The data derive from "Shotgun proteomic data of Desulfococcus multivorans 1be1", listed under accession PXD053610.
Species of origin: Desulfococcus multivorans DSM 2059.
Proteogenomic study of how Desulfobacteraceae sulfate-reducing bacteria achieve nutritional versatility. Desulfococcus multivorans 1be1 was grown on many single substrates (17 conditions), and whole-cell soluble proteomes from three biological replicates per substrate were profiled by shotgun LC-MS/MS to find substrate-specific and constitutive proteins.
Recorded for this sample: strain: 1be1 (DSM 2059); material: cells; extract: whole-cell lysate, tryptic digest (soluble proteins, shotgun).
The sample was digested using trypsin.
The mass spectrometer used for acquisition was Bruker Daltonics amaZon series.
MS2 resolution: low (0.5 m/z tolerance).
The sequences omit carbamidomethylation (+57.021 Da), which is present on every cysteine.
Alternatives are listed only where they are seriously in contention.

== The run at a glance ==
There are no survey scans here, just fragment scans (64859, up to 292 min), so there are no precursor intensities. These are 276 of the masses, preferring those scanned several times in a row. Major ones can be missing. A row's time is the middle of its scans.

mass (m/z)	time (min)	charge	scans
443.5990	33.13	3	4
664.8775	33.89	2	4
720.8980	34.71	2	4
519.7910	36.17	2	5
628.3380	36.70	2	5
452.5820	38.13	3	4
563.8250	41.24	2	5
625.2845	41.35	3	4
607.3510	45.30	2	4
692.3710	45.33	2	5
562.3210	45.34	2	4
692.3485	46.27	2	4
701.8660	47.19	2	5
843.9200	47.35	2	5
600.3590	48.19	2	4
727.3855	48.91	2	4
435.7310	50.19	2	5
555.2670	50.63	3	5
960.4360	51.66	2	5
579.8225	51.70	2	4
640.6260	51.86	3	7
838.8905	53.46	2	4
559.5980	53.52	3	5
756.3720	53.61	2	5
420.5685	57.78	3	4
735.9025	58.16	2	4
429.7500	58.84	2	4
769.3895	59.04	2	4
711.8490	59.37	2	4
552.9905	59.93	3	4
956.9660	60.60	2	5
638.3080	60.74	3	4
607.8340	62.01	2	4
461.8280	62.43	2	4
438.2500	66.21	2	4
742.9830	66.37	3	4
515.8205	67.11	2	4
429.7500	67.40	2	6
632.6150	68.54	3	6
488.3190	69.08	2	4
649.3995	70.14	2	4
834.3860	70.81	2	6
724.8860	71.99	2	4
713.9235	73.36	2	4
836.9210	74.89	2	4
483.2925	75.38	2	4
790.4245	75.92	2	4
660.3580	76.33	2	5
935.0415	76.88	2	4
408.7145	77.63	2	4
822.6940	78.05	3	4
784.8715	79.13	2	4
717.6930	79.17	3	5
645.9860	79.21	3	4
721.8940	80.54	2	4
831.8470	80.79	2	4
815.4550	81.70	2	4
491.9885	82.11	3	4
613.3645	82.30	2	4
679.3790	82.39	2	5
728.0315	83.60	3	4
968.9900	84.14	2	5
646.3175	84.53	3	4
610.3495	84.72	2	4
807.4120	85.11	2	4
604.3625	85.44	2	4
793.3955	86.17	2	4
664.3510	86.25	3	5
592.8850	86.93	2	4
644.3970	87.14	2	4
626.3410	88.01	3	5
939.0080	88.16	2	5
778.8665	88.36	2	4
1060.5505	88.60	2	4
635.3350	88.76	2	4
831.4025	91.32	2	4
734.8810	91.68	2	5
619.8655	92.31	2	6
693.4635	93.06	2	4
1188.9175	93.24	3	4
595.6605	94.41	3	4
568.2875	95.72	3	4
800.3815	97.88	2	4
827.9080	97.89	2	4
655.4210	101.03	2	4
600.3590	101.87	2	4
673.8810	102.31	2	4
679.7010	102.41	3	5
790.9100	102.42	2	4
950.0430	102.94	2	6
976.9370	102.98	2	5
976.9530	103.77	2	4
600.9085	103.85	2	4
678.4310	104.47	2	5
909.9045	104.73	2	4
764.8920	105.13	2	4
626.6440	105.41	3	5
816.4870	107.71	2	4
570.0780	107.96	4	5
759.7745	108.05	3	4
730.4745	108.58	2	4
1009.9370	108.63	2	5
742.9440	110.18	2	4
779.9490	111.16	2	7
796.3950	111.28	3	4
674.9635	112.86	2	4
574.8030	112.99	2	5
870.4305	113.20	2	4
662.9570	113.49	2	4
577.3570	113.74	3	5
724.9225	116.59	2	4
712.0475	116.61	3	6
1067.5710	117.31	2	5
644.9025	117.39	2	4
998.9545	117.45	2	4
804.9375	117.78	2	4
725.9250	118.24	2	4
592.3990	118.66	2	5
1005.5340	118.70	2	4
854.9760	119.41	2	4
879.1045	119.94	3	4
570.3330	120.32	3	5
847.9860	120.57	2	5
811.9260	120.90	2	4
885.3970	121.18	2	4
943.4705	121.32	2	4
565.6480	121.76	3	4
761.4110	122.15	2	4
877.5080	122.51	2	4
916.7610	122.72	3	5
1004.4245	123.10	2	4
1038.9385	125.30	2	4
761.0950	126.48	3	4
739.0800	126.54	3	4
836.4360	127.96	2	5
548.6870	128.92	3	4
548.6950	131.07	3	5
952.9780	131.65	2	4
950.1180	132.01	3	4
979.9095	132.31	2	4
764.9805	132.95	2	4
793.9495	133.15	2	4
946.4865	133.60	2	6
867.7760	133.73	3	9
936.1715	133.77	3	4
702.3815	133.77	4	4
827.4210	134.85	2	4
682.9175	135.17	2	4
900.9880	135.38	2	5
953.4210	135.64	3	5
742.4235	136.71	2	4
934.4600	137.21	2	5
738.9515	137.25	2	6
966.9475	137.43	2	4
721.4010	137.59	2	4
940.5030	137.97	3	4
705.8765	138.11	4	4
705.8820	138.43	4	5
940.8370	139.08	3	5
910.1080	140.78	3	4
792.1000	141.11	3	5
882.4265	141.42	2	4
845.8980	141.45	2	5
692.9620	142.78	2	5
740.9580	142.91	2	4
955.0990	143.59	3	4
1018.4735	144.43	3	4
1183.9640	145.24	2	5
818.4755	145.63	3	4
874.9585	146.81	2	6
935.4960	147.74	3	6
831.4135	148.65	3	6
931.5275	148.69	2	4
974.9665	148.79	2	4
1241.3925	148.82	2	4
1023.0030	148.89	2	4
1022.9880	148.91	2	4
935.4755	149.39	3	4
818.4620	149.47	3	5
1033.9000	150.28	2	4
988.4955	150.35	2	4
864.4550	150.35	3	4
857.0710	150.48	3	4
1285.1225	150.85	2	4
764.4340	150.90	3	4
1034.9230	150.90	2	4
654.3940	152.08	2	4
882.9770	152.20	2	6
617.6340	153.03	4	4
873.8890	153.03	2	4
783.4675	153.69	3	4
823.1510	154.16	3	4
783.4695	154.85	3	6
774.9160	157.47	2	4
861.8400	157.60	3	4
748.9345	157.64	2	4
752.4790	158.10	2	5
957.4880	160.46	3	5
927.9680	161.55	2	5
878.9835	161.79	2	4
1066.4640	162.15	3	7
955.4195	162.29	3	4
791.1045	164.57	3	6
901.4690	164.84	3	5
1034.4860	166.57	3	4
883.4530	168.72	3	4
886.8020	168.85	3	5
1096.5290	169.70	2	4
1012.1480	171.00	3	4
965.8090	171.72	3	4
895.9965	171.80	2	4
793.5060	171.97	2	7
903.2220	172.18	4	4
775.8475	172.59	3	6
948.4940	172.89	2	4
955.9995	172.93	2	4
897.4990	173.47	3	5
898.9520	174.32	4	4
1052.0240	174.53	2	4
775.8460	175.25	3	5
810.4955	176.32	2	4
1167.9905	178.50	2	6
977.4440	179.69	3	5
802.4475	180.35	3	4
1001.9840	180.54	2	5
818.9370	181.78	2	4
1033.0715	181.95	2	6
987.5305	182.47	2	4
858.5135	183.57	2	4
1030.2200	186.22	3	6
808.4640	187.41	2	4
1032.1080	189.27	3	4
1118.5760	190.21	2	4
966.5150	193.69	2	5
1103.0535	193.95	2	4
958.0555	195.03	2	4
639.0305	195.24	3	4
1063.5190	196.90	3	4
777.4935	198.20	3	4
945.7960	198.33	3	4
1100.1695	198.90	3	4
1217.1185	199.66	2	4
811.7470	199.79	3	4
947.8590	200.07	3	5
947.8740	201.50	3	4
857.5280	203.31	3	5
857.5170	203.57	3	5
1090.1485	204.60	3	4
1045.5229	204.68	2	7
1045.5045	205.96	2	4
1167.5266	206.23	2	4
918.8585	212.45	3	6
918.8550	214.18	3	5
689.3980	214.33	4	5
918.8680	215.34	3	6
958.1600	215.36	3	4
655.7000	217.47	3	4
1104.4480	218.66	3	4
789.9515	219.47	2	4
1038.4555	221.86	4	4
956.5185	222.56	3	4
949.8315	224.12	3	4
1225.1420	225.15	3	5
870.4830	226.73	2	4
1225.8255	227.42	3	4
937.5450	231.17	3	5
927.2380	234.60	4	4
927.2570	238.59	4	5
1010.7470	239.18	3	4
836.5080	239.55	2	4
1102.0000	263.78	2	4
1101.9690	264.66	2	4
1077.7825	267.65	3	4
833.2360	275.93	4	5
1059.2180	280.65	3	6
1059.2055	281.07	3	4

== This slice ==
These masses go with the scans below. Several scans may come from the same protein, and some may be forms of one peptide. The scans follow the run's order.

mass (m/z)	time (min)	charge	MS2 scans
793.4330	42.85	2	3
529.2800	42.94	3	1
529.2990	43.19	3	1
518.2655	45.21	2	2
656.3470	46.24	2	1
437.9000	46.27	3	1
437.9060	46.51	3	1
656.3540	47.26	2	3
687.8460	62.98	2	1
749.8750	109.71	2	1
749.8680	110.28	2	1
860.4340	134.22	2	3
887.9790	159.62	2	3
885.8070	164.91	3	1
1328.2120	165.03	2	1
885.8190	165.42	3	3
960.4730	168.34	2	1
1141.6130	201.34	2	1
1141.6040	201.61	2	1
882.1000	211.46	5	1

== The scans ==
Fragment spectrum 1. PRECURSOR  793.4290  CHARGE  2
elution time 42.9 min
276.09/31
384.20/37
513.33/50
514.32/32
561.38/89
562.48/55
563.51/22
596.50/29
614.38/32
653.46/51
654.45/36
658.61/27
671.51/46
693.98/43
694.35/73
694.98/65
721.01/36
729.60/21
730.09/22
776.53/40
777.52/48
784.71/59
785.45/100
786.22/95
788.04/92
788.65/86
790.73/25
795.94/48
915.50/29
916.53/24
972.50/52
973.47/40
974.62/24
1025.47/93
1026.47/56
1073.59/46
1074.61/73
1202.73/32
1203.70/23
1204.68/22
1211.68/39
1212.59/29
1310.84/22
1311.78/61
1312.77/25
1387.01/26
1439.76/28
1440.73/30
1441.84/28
Annotation: 276.09 -> y2 | 384.20 -> b4 | 513.33 -> b5 | 561.38 -> y5 | 614.38 -> b6 | 658.61 -> y12++ | 671.51 -> b7 | 694.35 -> y13++ | 784.71 -> precursor-H2O++ | 915.50 -> y8 | 972.50 -> y9 | 973.47 -> y9 M+1 | 1025.47 -> b10 | 1026.47 -> b10 M+1 | 1073.59 -> y10 | 1202.73 -> y11 | 1203.70 -> y11 M+1 | 1211.68 -> b12 | 1212.59 -> b12 M+1 | 1310.84 -> b13 | 1439.76 -> b14 | 1440.73 -> b14 M+1
Possible sequences:
1) AQALETGKPESVVEK - secure, 99%
Protein: Elongation factor Ts (tsf, S7TX90)

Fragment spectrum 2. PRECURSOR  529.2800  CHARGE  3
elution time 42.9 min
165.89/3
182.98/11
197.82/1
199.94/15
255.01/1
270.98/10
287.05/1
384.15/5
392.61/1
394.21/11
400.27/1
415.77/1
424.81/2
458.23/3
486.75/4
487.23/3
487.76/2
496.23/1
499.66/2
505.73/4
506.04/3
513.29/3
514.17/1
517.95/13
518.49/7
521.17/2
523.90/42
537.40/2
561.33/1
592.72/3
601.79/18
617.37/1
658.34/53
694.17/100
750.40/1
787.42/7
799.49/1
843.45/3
Same neutral mass as scan 1, in a different charge state and at about the same time. Recurring here: that scan's b4, y12++ and y13++.
Annotation: 182.98 -> b2-NH3 | 199.94 -> b2 | 270.98 -> b3 | 384.15 -> b4 | 394.21 -> y7++ | 458.23 -> y8++ | 486.75 -> y9++ | 505.73 -> y14+++ | 592.72 -> y11-H2O++ | 601.79 -> y11++ | 658.34 -> y12++ | 694.17 -> y13++ | 787.42 -> y7
Possible sequences:
1) AQALETGKPESVVEK - secure, 99%
Protein: Elongation factor Ts (tsf, S7TX90)

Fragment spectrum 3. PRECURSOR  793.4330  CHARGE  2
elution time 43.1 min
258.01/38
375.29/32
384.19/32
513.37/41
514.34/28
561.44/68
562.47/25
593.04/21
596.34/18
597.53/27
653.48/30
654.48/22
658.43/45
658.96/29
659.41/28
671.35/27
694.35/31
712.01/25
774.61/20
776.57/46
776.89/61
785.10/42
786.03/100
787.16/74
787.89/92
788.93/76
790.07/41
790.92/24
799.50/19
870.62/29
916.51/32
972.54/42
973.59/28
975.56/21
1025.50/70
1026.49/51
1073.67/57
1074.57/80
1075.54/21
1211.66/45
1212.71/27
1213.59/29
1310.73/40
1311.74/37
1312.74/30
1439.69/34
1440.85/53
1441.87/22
Same precursor as scan 1 and at about the same time. Shared peaks include scan 1's b12, b13, b14, y5, y9, y10, y12++ and y13++.
Annotation: 375.29 -> y3 | 384.19 -> b4 | 513.37 -> b5 | 561.44 -> y5 | 562.47 -> y5 M+1 | 593.04 -> y11-H2O++ | 596.34 -> b6-H2O | 597.53 -> b6-NH3 or b12-H2O++ | 658.43 -> y12++ | 671.35 -> b7 | 694.35 -> y13++ | 799.50 -> b8 | 972.54 -> y9 | 973.59 -> y9 M+1 | 1025.50 -> b10 | 1026.49 -> b10 M+1 | 1073.67 -> y10 | 1211.66 -> b12 | 1212.71 -> b12 M+1 | 1310.73 -> b13 | 1311.74 -> b13 M+1 | 1439.69 -> b14
Possible sequences:
1) AQALETGKPESVVEK - secure, 99%
Protein: Elongation factor Ts (tsf, S7TX90)

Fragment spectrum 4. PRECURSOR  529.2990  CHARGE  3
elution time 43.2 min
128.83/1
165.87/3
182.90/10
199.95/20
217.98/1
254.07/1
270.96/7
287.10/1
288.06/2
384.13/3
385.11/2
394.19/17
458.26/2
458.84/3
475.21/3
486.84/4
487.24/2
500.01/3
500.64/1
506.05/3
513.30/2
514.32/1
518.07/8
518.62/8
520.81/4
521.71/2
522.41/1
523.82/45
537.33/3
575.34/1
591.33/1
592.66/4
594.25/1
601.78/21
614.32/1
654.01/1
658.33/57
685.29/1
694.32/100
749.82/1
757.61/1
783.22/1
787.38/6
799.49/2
Same neutral mass as scan 3, in a different charge state and at about the same time. Shared peaks include that scan's b4, y12++ and y13++.
Annotation: 182.90 -> b2-NH3 | 199.95 -> b2 | 270.96 -> b3 | 384.13 -> b4 | 394.19 -> y7++ | 458.26 -> y8++ | 486.84 -> y9++ | 537.33 -> y10++ | 592.66 -> y11-H2O++ | 601.78 -> y11++ | 658.33 -> y12++ | 694.32 -> y13++ | 787.38 -> y7
Possible sequences:
1) AQALETGKPESVVEK - secure, 99%
Protein: Elongation factor Ts (tsf, S7TX90)

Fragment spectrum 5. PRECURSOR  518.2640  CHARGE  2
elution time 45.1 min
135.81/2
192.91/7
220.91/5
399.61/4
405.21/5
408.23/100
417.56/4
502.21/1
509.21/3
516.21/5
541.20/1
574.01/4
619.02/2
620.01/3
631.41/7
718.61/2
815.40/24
Annotation: 192.91 -> a2 | 220.91 -> b2 | 405.21 -> y3 | 408.23 -> y7++ | 502.21 -> y4-H2O | 509.21 -> precursor-H2O++ | 516.21 -> b5 | 631.41 -> b6 | 815.40 -> y7
Possible sequences:
1) GYPVVDEEK - secure, 99%
Protein: 4Fe-4S ferredoxin, iron-sulpur binding domain-containing protein (dsmv_3214, S7TE38)

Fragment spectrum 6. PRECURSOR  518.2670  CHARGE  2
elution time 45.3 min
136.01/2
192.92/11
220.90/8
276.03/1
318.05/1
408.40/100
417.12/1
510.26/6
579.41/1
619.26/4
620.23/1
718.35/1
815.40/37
The same precursor as scan 5 and at about the same time. Recurring here: scan 5's b2, y7 and y7++.
Annotation: 136.01 -> imm Y | 192.92 -> a2 | 220.90 -> b2 | 276.03 -> y2 | 318.05 -> b3 | 408.40 -> y7++ | 417.12 -> b4 | 619.26 -> y5 | 620.23 -> y5 M+1 | 815.40 -> y7
Possible sequences:
1) GYPVVDEEK - secure, 99%
Protein: 4Fe-4S ferredoxin, iron-sulpur binding domain-containing protein (dsmv_3214, S7TE38)

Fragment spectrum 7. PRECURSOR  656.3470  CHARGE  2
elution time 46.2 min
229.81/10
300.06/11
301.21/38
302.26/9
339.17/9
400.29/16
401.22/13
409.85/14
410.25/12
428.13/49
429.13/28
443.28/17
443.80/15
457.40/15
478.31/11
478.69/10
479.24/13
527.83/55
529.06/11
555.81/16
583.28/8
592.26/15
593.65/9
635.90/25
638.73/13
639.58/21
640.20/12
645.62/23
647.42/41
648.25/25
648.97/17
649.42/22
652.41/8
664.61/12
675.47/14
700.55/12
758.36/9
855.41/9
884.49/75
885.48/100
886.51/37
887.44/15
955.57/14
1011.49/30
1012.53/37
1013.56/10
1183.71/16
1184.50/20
Annotation: 301.21 -> y3 | 339.17 -> b4-H2O | 400.29 -> a5 | 410.25 -> b5-H2O | 428.13 -> b5 | 457.40 -> y4 | 478.31 -> y9++ | 527.83 -> y10++ | 583.28 -> b12++ or y11-H2O++ | 592.26 -> y11++ | 647.42 -> precursor-H2O++ | 700.55 -> y6 | 855.41 -> b9 | 884.49 -> y8 | 955.57 -> y9 | 1011.49 -> b10 | 1183.71 -> y11
Possible sequences:
1) GAEVAPSGWRPGK - secure, 99%
Protein: Alkyl hydroperoxide reductase C (dsmv_3169, S7TDC0)

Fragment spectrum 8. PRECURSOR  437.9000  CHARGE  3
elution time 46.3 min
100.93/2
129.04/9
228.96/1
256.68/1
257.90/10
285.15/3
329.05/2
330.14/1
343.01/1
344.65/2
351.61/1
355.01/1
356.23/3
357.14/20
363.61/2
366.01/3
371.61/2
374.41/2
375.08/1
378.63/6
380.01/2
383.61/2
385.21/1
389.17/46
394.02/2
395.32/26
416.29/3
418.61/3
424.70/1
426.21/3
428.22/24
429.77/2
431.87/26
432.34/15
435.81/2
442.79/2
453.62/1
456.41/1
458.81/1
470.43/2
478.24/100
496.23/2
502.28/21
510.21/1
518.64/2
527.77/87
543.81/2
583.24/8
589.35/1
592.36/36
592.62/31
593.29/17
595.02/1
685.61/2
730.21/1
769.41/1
The same neutral mass as scan 7, at another charge and at about the same time. The peaks in common include scan 7's y9++, y10++ and y11++.
Annotation: 129.04 -> b2 | 257.90 -> b3 | 357.14 -> b4 | 394.02 -> y7++ | 395.32 -> y11+++ | 428.22 -> b5 or b9++ | 431.87 -> precursor-H2O+++ | 442.79 -> y8++ | 478.24 -> y9++ | 527.77 -> y10++ | 583.24 -> b12++ or y11-H2O++ | 592.36 -> y11++
Possible sequences:
1) GAEVAPSGWRPGK - secure, 99%
Protein: Alkyl hydroperoxide reductase C (dsmv_3169, S7TDC0)

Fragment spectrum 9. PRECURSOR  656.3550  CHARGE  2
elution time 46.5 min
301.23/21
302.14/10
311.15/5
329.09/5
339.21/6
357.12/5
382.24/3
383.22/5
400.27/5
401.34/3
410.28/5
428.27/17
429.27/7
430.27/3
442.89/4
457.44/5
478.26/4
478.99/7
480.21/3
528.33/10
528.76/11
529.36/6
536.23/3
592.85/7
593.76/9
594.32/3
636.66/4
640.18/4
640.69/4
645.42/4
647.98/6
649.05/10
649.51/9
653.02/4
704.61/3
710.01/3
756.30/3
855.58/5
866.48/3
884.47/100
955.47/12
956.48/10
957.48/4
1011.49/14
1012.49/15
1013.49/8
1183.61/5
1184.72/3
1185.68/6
Same precursor as scan 7 and at about the same time. The peaks in common include scan 7's b5, b10, y3, y8, y9, y9++ and y11.
Annotation: 301.23 -> y3 | 329.09 -> a4 | 339.21 -> b4-H2O | 357.12 -> b4 | 400.27 -> a5 | 410.28 -> b5-H2O | 428.27 -> b5 | 429.27 -> b5 M+1 | 442.89 -> y8++ | 478.26 -> y9++ | 594.32 -> b7-H2O | 866.48 -> y8-H2O | 884.47 -> y8 | 955.47 -> y9 | 1011.49 -> b10 | 1183.61 -> y11 | 1184.72 -> y11 M+1
Possible sequences:
1) GAEVAPSGWRPGK - probable, 90%
Protein: Alkyl hydroperoxide reductase C (dsmv_3169, S7TDC0)

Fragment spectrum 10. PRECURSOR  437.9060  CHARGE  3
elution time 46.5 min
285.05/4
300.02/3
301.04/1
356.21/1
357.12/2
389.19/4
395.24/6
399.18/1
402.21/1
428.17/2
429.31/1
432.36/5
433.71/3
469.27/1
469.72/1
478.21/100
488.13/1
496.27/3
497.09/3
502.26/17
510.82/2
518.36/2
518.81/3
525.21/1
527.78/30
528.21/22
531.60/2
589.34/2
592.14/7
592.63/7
Annotation: 478.21 -> y9++ | 527.78 -> y10++
Possible sequences:
1) GAEVAPSGWRPGK - secure, 99%
Protein: Alkyl hydroperoxide reductase C (dsmv_3169, S7TDC0)

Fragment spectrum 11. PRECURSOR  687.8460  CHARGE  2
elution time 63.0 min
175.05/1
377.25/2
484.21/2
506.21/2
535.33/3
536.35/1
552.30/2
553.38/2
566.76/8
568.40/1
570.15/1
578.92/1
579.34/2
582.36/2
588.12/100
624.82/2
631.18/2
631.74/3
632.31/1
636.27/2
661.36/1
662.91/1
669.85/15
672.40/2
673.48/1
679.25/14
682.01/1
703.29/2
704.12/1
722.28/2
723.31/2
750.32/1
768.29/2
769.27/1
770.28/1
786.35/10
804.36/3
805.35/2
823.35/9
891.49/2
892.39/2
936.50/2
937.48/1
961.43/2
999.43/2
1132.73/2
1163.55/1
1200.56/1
Annotation: 377.25 -> y3 | 535.33 -> b6-NH3 | 552.30 -> b6 | 566.76 -> y10++ | 722.28 -> y6 | 768.29 -> b8 | 769.27 -> b8 M+1 | 823.35 -> y7 | 936.50 -> y8 | 937.48 -> y8 M+1
Possible sequences:
1) AGNPVITDTEMAR - secure, 99%
Protein: Precorrin-8X methylmutase CbiC/CobH (dsmv_0500, S7TGS7)

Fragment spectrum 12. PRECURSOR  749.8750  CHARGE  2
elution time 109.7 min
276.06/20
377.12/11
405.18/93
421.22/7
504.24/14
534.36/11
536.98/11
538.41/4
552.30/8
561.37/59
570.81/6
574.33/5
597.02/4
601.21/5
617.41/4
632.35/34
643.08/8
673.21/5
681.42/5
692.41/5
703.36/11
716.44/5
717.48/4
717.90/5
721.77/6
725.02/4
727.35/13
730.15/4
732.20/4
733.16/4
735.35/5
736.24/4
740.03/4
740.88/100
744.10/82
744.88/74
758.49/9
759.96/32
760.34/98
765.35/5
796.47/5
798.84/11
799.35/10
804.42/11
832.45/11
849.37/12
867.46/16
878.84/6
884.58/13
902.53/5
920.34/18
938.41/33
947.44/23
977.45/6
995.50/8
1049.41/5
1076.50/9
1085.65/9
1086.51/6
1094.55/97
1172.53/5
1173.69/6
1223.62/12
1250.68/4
Annotation: 276.06 -> y2 | 405.18 -> y3 or b4 | 504.24 -> y4 | 534.36 -> b5-H2O | 552.30 -> b5 | 561.37 -> y5 | 632.35 -> y6 | 703.36 -> y7 | 740.88 -> precursor-H2O++ | 796.47 -> b7 | 832.45 -> y8 | 849.37 -> b8-H2O | 867.46 -> b8 | 920.34 -> b9-H2O | 938.41 -> b9 | 947.44 -> y9 | 977.45 -> b10-H2O | 995.50 -> b10 | 1076.50 -> b11-H2O or y10-H2O | 1094.55 -> y10 | 1223.62 -> b12 | 1250.68 -> y12
Possible sequences:
1) TFGVFDEAAGVETR - secure, 99%
Protein: Alkyl hydroperoxide reductase C (dsmv_3169, S7TDC0)

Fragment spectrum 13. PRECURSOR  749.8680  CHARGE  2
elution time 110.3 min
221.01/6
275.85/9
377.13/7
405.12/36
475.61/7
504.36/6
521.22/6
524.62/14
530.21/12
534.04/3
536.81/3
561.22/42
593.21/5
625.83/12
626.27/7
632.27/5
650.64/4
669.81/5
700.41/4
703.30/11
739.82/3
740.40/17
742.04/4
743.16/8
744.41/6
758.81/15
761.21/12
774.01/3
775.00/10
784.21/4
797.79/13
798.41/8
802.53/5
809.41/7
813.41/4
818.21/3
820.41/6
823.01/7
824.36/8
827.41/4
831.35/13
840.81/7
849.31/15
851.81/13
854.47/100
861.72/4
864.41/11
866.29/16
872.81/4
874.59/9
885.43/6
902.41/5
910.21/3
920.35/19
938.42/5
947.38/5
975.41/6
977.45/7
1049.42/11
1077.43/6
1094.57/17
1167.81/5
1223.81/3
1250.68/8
Same precursor as scan 12. Recurring here: scan 12's b9, y2, y4, y5, y6, y7, y9 and y12.
Annotation: 221.01 -> a2 | 275.85 -> y2 | 377.13 -> a4 | 405.12 -> y3 or b4 | 504.36 -> y4 | 561.22 -> y5 | 625.83 -> y12++ | 632.27 -> y6 | 703.30 -> y7 | 849.31 -> b8-H2O | 920.35 -> b9-H2O | 938.42 -> b9 | 947.38 -> y9 | 977.45 -> b10-H2O | 1094.57 -> y10 or b11 | 1250.68 -> y12
Possible sequences:
1) TFGVFDEAAGVETR - secure, 99%
Protein: Alkyl hydroperoxide reductase C (dsmv_3169, S7TDC0)

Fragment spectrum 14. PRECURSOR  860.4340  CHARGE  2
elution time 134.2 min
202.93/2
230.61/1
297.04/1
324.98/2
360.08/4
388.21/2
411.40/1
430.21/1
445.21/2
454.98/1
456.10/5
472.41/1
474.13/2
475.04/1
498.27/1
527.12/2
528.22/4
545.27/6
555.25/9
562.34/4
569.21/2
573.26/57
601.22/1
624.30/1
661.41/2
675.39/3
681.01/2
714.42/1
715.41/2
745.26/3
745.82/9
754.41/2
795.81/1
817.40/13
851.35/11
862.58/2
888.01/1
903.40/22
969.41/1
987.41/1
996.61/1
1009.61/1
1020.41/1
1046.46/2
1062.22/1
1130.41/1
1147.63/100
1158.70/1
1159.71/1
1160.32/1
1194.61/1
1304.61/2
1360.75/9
Annotation: 456.10 -> b5-H2O | 474.13 -> b5 | 555.25 -> b6-H2O | 562.34 -> y6 | 573.26 -> b6 | 675.39 -> y7 | 745.82 -> y15++ | 817.40 -> b8 | 851.35 -> precursor-H2O++ | 903.40 -> y9 | 1147.63 -> y11 | 1360.75 -> y14 or b13
Possible sequences:
1) MVEGGVPFPMLSDAGGR - secure, 99%
Protein: Alkyl hydroperoxide reductase C (dsmv_3169, S7TDC0)

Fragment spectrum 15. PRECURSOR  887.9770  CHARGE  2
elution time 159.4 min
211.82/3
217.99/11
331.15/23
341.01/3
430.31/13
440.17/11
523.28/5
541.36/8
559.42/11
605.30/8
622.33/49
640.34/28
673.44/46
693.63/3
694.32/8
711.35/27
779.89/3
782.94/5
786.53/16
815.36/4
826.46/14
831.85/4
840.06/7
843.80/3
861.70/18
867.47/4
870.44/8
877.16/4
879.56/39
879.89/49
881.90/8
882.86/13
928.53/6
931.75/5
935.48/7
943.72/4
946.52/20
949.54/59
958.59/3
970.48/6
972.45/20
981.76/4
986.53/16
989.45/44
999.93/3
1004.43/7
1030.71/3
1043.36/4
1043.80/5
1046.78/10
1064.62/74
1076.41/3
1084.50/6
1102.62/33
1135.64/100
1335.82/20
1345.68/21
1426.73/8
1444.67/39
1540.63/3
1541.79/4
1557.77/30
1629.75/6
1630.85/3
Annotation: 217.99 -> y2 | 331.15 -> y3 | 341.01 -> b3 | 430.31 -> y4 | 440.17 -> b4 | 523.28 -> b5-H2O | 541.36 -> b5 or y5-H2O | 559.42 -> y5 | 622.33 -> b6-H2O | 640.34 -> b6 | 673.44 -> y6 | 694.32 -> b7-NH3 | 711.35 -> b7 | 786.53 -> y7 | 826.46 -> b8 | 879.89 -> precursor-NH3++ | 949.54 -> y8 | 972.45 -> b9-NH3 | 989.45 -> b9 | 1064.62 -> y9 | 1084.50 -> b10-H2O | 1102.62 -> b10 | 1135.64 -> y10 | 1335.82 -> y12 | 1345.68 -> b12 | 1426.73 -> b13-H2O | 1444.67 -> b13 | 1540.63 -> b14-NH3 | 1541.79 -> b14-NH3 M+1 | 1557.77 -> b14
Possible sequences:
1) NPEVTVADYLNEVIAK - probable, 85%
2) PNEVTVADYLNEVIAK - outside chance, 10%
The peaks leave doubt about the order of one residue pair.
Protein: Elongation factor Ts (tsf, S7TX90)

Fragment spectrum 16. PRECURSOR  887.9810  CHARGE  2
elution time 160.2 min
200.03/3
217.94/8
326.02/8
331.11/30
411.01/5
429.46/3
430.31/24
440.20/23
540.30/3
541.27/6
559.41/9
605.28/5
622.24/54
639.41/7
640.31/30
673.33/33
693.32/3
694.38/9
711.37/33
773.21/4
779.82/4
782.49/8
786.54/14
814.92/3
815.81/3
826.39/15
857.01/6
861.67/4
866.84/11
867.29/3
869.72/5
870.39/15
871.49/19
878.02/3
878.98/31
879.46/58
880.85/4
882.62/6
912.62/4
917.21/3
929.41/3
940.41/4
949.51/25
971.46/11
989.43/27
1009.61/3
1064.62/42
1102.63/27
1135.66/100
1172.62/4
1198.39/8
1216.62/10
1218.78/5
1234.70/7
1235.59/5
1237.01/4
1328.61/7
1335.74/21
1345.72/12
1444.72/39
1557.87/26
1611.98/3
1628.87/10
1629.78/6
The same precursor as scan 15. The peaks in common include that scan's y4, y5, y6, y7, y8, y9, y10 and y12.
Annotation: 331.11 -> y3 | 430.31 -> y4 | 440.20 -> b4 | 541.27 -> b5 | 559.41 -> y5 | 622.24 -> b6-H2O | 640.31 -> b6 | 673.33 -> y6 | 693.32 -> b7-H2O | 694.38 -> b7-NH3 | 711.37 -> b7 | 782.49 -> y14++ | 786.54 -> y7 | 826.39 -> b8 | 878.98 -> precursor-H2O++ | 949.51 -> y8 | 971.46 -> b9-H2O | 989.43 -> b9 | 1064.62 -> y9 | 1102.63 -> b10 | 1135.66 -> y10 | 1216.62 -> b11 | 1234.70 -> y11 | 1235.59 -> y11 M+1 | 1328.61 -> b12-NH3 | 1335.74 -> y12 | 1345.72 -> b12 | 1444.72 -> b13 | 1557.87 -> b14 | 1628.87 -> b15 | 1629.78 -> b15 M+1
Possible sequences:
1) NPEVTVADYLNEVIAK - probable, 85%
2) PNEVTVADYLNEVIAK - outside chance, 15%
The peaks leave doubt about the order of one residue pair.
Protein: Elongation factor Ts (tsf, S7TX90)

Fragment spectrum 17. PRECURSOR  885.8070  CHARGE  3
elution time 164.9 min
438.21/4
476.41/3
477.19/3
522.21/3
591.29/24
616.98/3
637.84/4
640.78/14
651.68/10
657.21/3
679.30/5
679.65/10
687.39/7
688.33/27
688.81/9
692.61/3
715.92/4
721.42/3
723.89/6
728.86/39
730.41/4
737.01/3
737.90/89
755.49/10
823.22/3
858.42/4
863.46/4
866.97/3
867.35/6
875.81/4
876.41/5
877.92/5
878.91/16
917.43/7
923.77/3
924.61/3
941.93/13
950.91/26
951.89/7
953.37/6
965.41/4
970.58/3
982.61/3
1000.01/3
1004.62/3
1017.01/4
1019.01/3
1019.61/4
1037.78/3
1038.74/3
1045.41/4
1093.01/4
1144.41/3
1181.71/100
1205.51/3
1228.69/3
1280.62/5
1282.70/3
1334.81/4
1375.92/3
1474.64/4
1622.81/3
Annotation: 591.29 -> y11++ | 640.78 -> y12++ | 679.65 -> b14-H2O++ | 688.33 -> b14++ | 728.86 -> b15-H2O++ | 737.90 -> b15++ | 755.49 -> y7 | 866.97 -> y17++ | 917.43 -> y18++ | 941.93 -> b19-H2O++ | 950.91 -> b19++ | 1181.71 -> y11 | 1280.62 -> y12 | 1474.64 -> b15
Possible sequences:
1) NIAMHIAATNPAGIVPDDVPADLLAR - probable, 90%
Protein: Elongation factor Ts (tsf, S7TX90)

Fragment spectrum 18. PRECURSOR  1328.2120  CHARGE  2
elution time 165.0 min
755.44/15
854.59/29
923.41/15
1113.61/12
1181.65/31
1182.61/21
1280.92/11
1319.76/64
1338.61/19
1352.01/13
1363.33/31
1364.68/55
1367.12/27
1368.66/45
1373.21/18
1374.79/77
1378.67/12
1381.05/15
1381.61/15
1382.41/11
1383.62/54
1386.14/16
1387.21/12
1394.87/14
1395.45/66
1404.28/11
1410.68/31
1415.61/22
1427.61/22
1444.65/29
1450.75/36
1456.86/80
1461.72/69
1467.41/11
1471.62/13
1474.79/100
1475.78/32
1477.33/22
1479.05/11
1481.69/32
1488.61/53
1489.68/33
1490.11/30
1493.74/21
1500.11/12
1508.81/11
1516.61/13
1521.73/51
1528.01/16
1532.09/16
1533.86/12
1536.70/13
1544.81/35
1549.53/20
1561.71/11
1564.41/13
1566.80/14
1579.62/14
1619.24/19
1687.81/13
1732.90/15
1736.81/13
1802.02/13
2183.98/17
Same neutral mass as scan 17, at another charge and at about the same time. Recurring here: that scan's b15, y7 and y11.
Annotation: 755.44 -> y7 | 854.59 -> y8 | 923.41 -> b9 | 1113.61 -> y22++ | 1181.65 -> y11 | 1182.61 -> y11 M+1 | 1450.75 -> y14 | 1456.86 -> b15-H2O | 1474.79 -> b15 | 1475.78 -> b15 M+1 | 1521.73 -> y15 | 1732.90 -> y17 | 1802.02 -> b18 | 2183.98 -> b22
Possible sequences:
1) NIAMHIAATNPAGIVPDDVPADLLAR - probable, 90%
Protein: Elongation factor Ts (tsf, S7TX90)

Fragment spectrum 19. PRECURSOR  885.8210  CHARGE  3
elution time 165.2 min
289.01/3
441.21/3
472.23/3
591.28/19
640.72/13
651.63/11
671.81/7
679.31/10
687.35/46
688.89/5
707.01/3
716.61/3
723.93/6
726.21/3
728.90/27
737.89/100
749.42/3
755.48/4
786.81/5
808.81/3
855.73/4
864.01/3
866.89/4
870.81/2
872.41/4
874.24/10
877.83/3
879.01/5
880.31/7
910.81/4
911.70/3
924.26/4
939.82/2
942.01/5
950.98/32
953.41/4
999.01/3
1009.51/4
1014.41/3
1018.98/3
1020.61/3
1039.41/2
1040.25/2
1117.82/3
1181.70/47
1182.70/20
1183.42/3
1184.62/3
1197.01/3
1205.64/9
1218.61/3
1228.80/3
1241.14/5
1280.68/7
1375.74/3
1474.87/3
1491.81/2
Same neutral mass as scan 18, at another charge and at about the same time. Recurring here: that scan's b15, y7 and y11.
Annotation: 472.23 -> y4 | 591.28 -> y11++ | 640.72 -> y12++ | 679.31 -> b14-H2O++ | 726.21 -> y14++ | 728.90 -> b15-H2O++ | 737.89 -> b15++ | 755.48 -> y7 | 866.89 -> y17++ | 950.98 -> b19++ | 1020.61 -> b10-NH3 | 1181.70 -> y11 | 1182.70 -> y11 M+1 | 1205.64 -> b12 or b24++ | 1241.14 -> b25++ | 1280.68 -> y12 | 1375.74 -> b14 | 1474.87 -> b15
Possible sequences:
1) NIAMHIAATNPAGIVPDDVPADLLAR - probable, 90%
Protein: Elongation factor Ts (tsf, S7TX90)

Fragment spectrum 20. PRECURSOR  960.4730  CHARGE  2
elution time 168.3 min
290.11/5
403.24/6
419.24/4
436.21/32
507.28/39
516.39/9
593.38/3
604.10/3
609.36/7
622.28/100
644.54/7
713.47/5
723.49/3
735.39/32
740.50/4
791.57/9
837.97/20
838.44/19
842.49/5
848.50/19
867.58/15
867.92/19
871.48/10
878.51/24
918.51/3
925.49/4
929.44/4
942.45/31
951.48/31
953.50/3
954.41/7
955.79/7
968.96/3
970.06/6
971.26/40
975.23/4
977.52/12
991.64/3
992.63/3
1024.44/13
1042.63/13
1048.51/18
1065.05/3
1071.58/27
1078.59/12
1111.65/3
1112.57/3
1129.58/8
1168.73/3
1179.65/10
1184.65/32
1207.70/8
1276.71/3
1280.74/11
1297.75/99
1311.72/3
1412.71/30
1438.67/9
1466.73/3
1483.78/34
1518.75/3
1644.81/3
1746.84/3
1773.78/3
Annotation: 290.11 -> y2 | 403.24 -> y3 | 516.39 -> y4 | 644.54 -> y5 | 713.47 -> b6 | 791.57 -> y6 | 837.97 -> y14++ | 842.49 -> b7 | 878.51 -> y7 | 929.44 -> b8 | 951.48 -> precursor-H2O++ | 991.64 -> y8 | 1024.44 -> b9-H2O | 1042.63 -> b9 | 1078.59 -> y9 | 1111.65 -> b10-H2O | 1112.57 -> b10-NH3 | 1129.58 -> b10 | 1207.70 -> y10 | 1276.71 -> b11
Possible sequences:
1) MNPQEIESLSFQIIDR - secure, 99%
Protein: Precorrin-8X methylmutase CbiC/CobH (dsmv_0500, S7TGS7)

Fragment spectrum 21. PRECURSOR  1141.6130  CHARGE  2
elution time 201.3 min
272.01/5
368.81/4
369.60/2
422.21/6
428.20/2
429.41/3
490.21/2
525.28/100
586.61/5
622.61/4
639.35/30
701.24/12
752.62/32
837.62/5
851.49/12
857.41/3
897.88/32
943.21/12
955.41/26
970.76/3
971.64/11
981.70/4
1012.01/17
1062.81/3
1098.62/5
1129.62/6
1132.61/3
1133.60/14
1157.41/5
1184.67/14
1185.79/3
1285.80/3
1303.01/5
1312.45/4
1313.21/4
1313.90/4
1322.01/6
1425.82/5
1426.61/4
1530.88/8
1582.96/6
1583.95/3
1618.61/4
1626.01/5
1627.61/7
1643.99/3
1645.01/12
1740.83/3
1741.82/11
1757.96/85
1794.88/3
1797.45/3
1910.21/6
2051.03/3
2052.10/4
Annotation: 428.20 -> y4 | 525.28 -> y5 | 639.35 -> y6 | 701.24 -> b6 | 752.62 -> y7 | 851.49 -> y8 | 857.41 -> b8 | 897.88 -> y17++ | 955.41 -> y18++ | 970.76 -> b9 | 1012.01 -> y19++ | 1098.62 -> b10 | 1132.61 -> precursor-H2O++ | 1184.67 -> y11 | 1185.79 -> y11 M+1 | 1285.80 -> b12-NH3 | 1425.82 -> y13 | 1530.88 -> b14 | 1626.01 -> b15-H2O | 1643.99 -> b15 | 1740.83 -> b16-NH3 | 1757.96 -> b16 | 2051.03 -> b19
Possible sequences:
1) FIIDPDGVIQGFEVLNPPVGR - secure, 99%
Protein: Alkyl hydroperoxide reductase C (dsmv_3169, S7TDC0)

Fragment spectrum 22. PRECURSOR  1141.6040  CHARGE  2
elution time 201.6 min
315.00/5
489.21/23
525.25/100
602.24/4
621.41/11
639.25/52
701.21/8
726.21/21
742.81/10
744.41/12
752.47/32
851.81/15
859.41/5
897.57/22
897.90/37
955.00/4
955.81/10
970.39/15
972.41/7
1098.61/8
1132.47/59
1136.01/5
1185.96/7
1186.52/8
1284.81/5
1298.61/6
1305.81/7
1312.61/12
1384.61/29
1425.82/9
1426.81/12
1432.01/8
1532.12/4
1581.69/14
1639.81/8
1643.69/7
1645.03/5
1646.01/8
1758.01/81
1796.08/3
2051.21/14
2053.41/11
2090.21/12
The same precursor as scan 21 and at about the same time. Shared peaks include scan 21's b16, b19, y5, y6, y7, y13, y17++ and y18++.
Annotation: 489.21 -> b4 | 525.25 -> y5 | 621.41 -> y6-H2O | 639.25 -> y6 | 701.21 -> b6 | 752.47 -> y7 | 897.90 -> y17++ | 955.00 -> y18++ | 970.39 -> b9 | 1098.61 -> b10 | 1132.47 -> precursor-H2O++ | 1284.81 -> b12-H2O | 1312.61 -> y12 | 1425.82 -> y13 | 1581.69 -> y15 | 1643.69 -> b15 | 1758.01 -> b16 | 2051.21 -> b19 | 2090.21 -> b20-H2O
Possible sequences:
1) FIIDPDGVIQGFEVLNPPVGR - secure, 99%
Protein: Alkyl hydroperoxide reductase C (dsmv_3169, S7TDC0)

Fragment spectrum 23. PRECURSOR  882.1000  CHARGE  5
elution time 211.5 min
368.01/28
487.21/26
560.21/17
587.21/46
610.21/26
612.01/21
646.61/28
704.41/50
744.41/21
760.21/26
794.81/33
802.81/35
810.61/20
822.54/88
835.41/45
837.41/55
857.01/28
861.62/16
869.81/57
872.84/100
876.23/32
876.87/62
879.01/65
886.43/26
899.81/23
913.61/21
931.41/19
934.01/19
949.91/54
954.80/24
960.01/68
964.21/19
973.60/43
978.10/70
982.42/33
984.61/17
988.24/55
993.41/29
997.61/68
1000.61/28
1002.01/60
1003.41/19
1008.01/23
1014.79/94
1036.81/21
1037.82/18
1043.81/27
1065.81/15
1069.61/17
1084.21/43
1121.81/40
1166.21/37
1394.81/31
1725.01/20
Annotation: no assignments
Possible sequences: unidentified

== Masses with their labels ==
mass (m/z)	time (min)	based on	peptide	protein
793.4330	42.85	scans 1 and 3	AQALETGKPESVVEK	tsf
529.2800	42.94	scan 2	AQALETGKPESVVEK	tsf
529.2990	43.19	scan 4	AQALETGKPESVVEK	tsf
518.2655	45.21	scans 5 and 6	GYPVVDEEK	4Fe-4S ferredoxin, iron-sulpur binding domain-containing protein (S7TE38)
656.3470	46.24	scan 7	GAEVAPSGWRPGK	Alkyl hydroperoxide reductase C (S7TDC0)
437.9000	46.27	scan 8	GAEVAPSGWRPGK	Alkyl hydroperoxide reductase C (S7TDC0)
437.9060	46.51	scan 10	GAEVAPSGWRPGK	Alkyl hydroperoxide reductase C (S7TDC0)
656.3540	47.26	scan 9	GAEVAPSGWRPGK	Alkyl hydroperoxide reductase C (S7TDC0)
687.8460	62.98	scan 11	AGNPVITDTEMAR	Precorrin-8X methylmutase CbiC/CobH (S7TGS7)
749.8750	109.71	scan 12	TFGVFDEAAGVETR	Alkyl hydroperoxide reductase C (S7TDC0)
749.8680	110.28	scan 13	TFGVFDEAAGVETR	Alkyl hydroperoxide reductase C (S7TDC0)
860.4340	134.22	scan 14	MVEGGVPFPMLSDAGGR	Alkyl hydroperoxide reductase C (S7TDC0)
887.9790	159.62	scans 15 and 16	NPEVTVADYLNEVIAK	tsf
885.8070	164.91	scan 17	NIAMHIAATNPAGIVPDDVPADLLAR	tsf
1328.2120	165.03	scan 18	NIAMHIAATNPAGIVPDDVPADLLAR	tsf
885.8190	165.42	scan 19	NIAMHIAATNPAGIVPDDVPADLLAR	tsf
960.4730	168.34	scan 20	MNPQEIESLSFQIIDR	Precorrin-8X methylmutase CbiC/CobH (S7TGS7)
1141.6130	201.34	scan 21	FIIDPDGVIQGFEVLNPPVGR	Alkyl hydroperoxide reductase C (S7TDC0)
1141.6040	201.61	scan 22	FIIDPDGVIQGFEVLNPPVGR	Alkyl hydroperoxide reductase C (S7TDC0)
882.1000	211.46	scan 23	unlabelled	-

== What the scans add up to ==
- Scans 1, 2, 3, 4, 15, 16, 17, 18 and 19: 3 peptides of Elongation factor Ts (tsf, S7TX90). These scans cover residues 97-122, 129-143 and 166-181 of its 198 residues.
- Scans 7, 8, 9, 10, 12, 13, 14, 21 and 22: 4 peptides of Alkyl hydroperoxide reductase C (dsmv_3169, S7TDC0). These scans cover residues 20-36, 40-53, 56-76 and 96-108 of its 132 residues.
- Scans 11 and 20: 2 peptides of Precorrin-8X methylmutase CbiC/CobH (dsmv_0500, S7TGS7). These scans cover residues 1-16 and 63-75 of its 205 residues.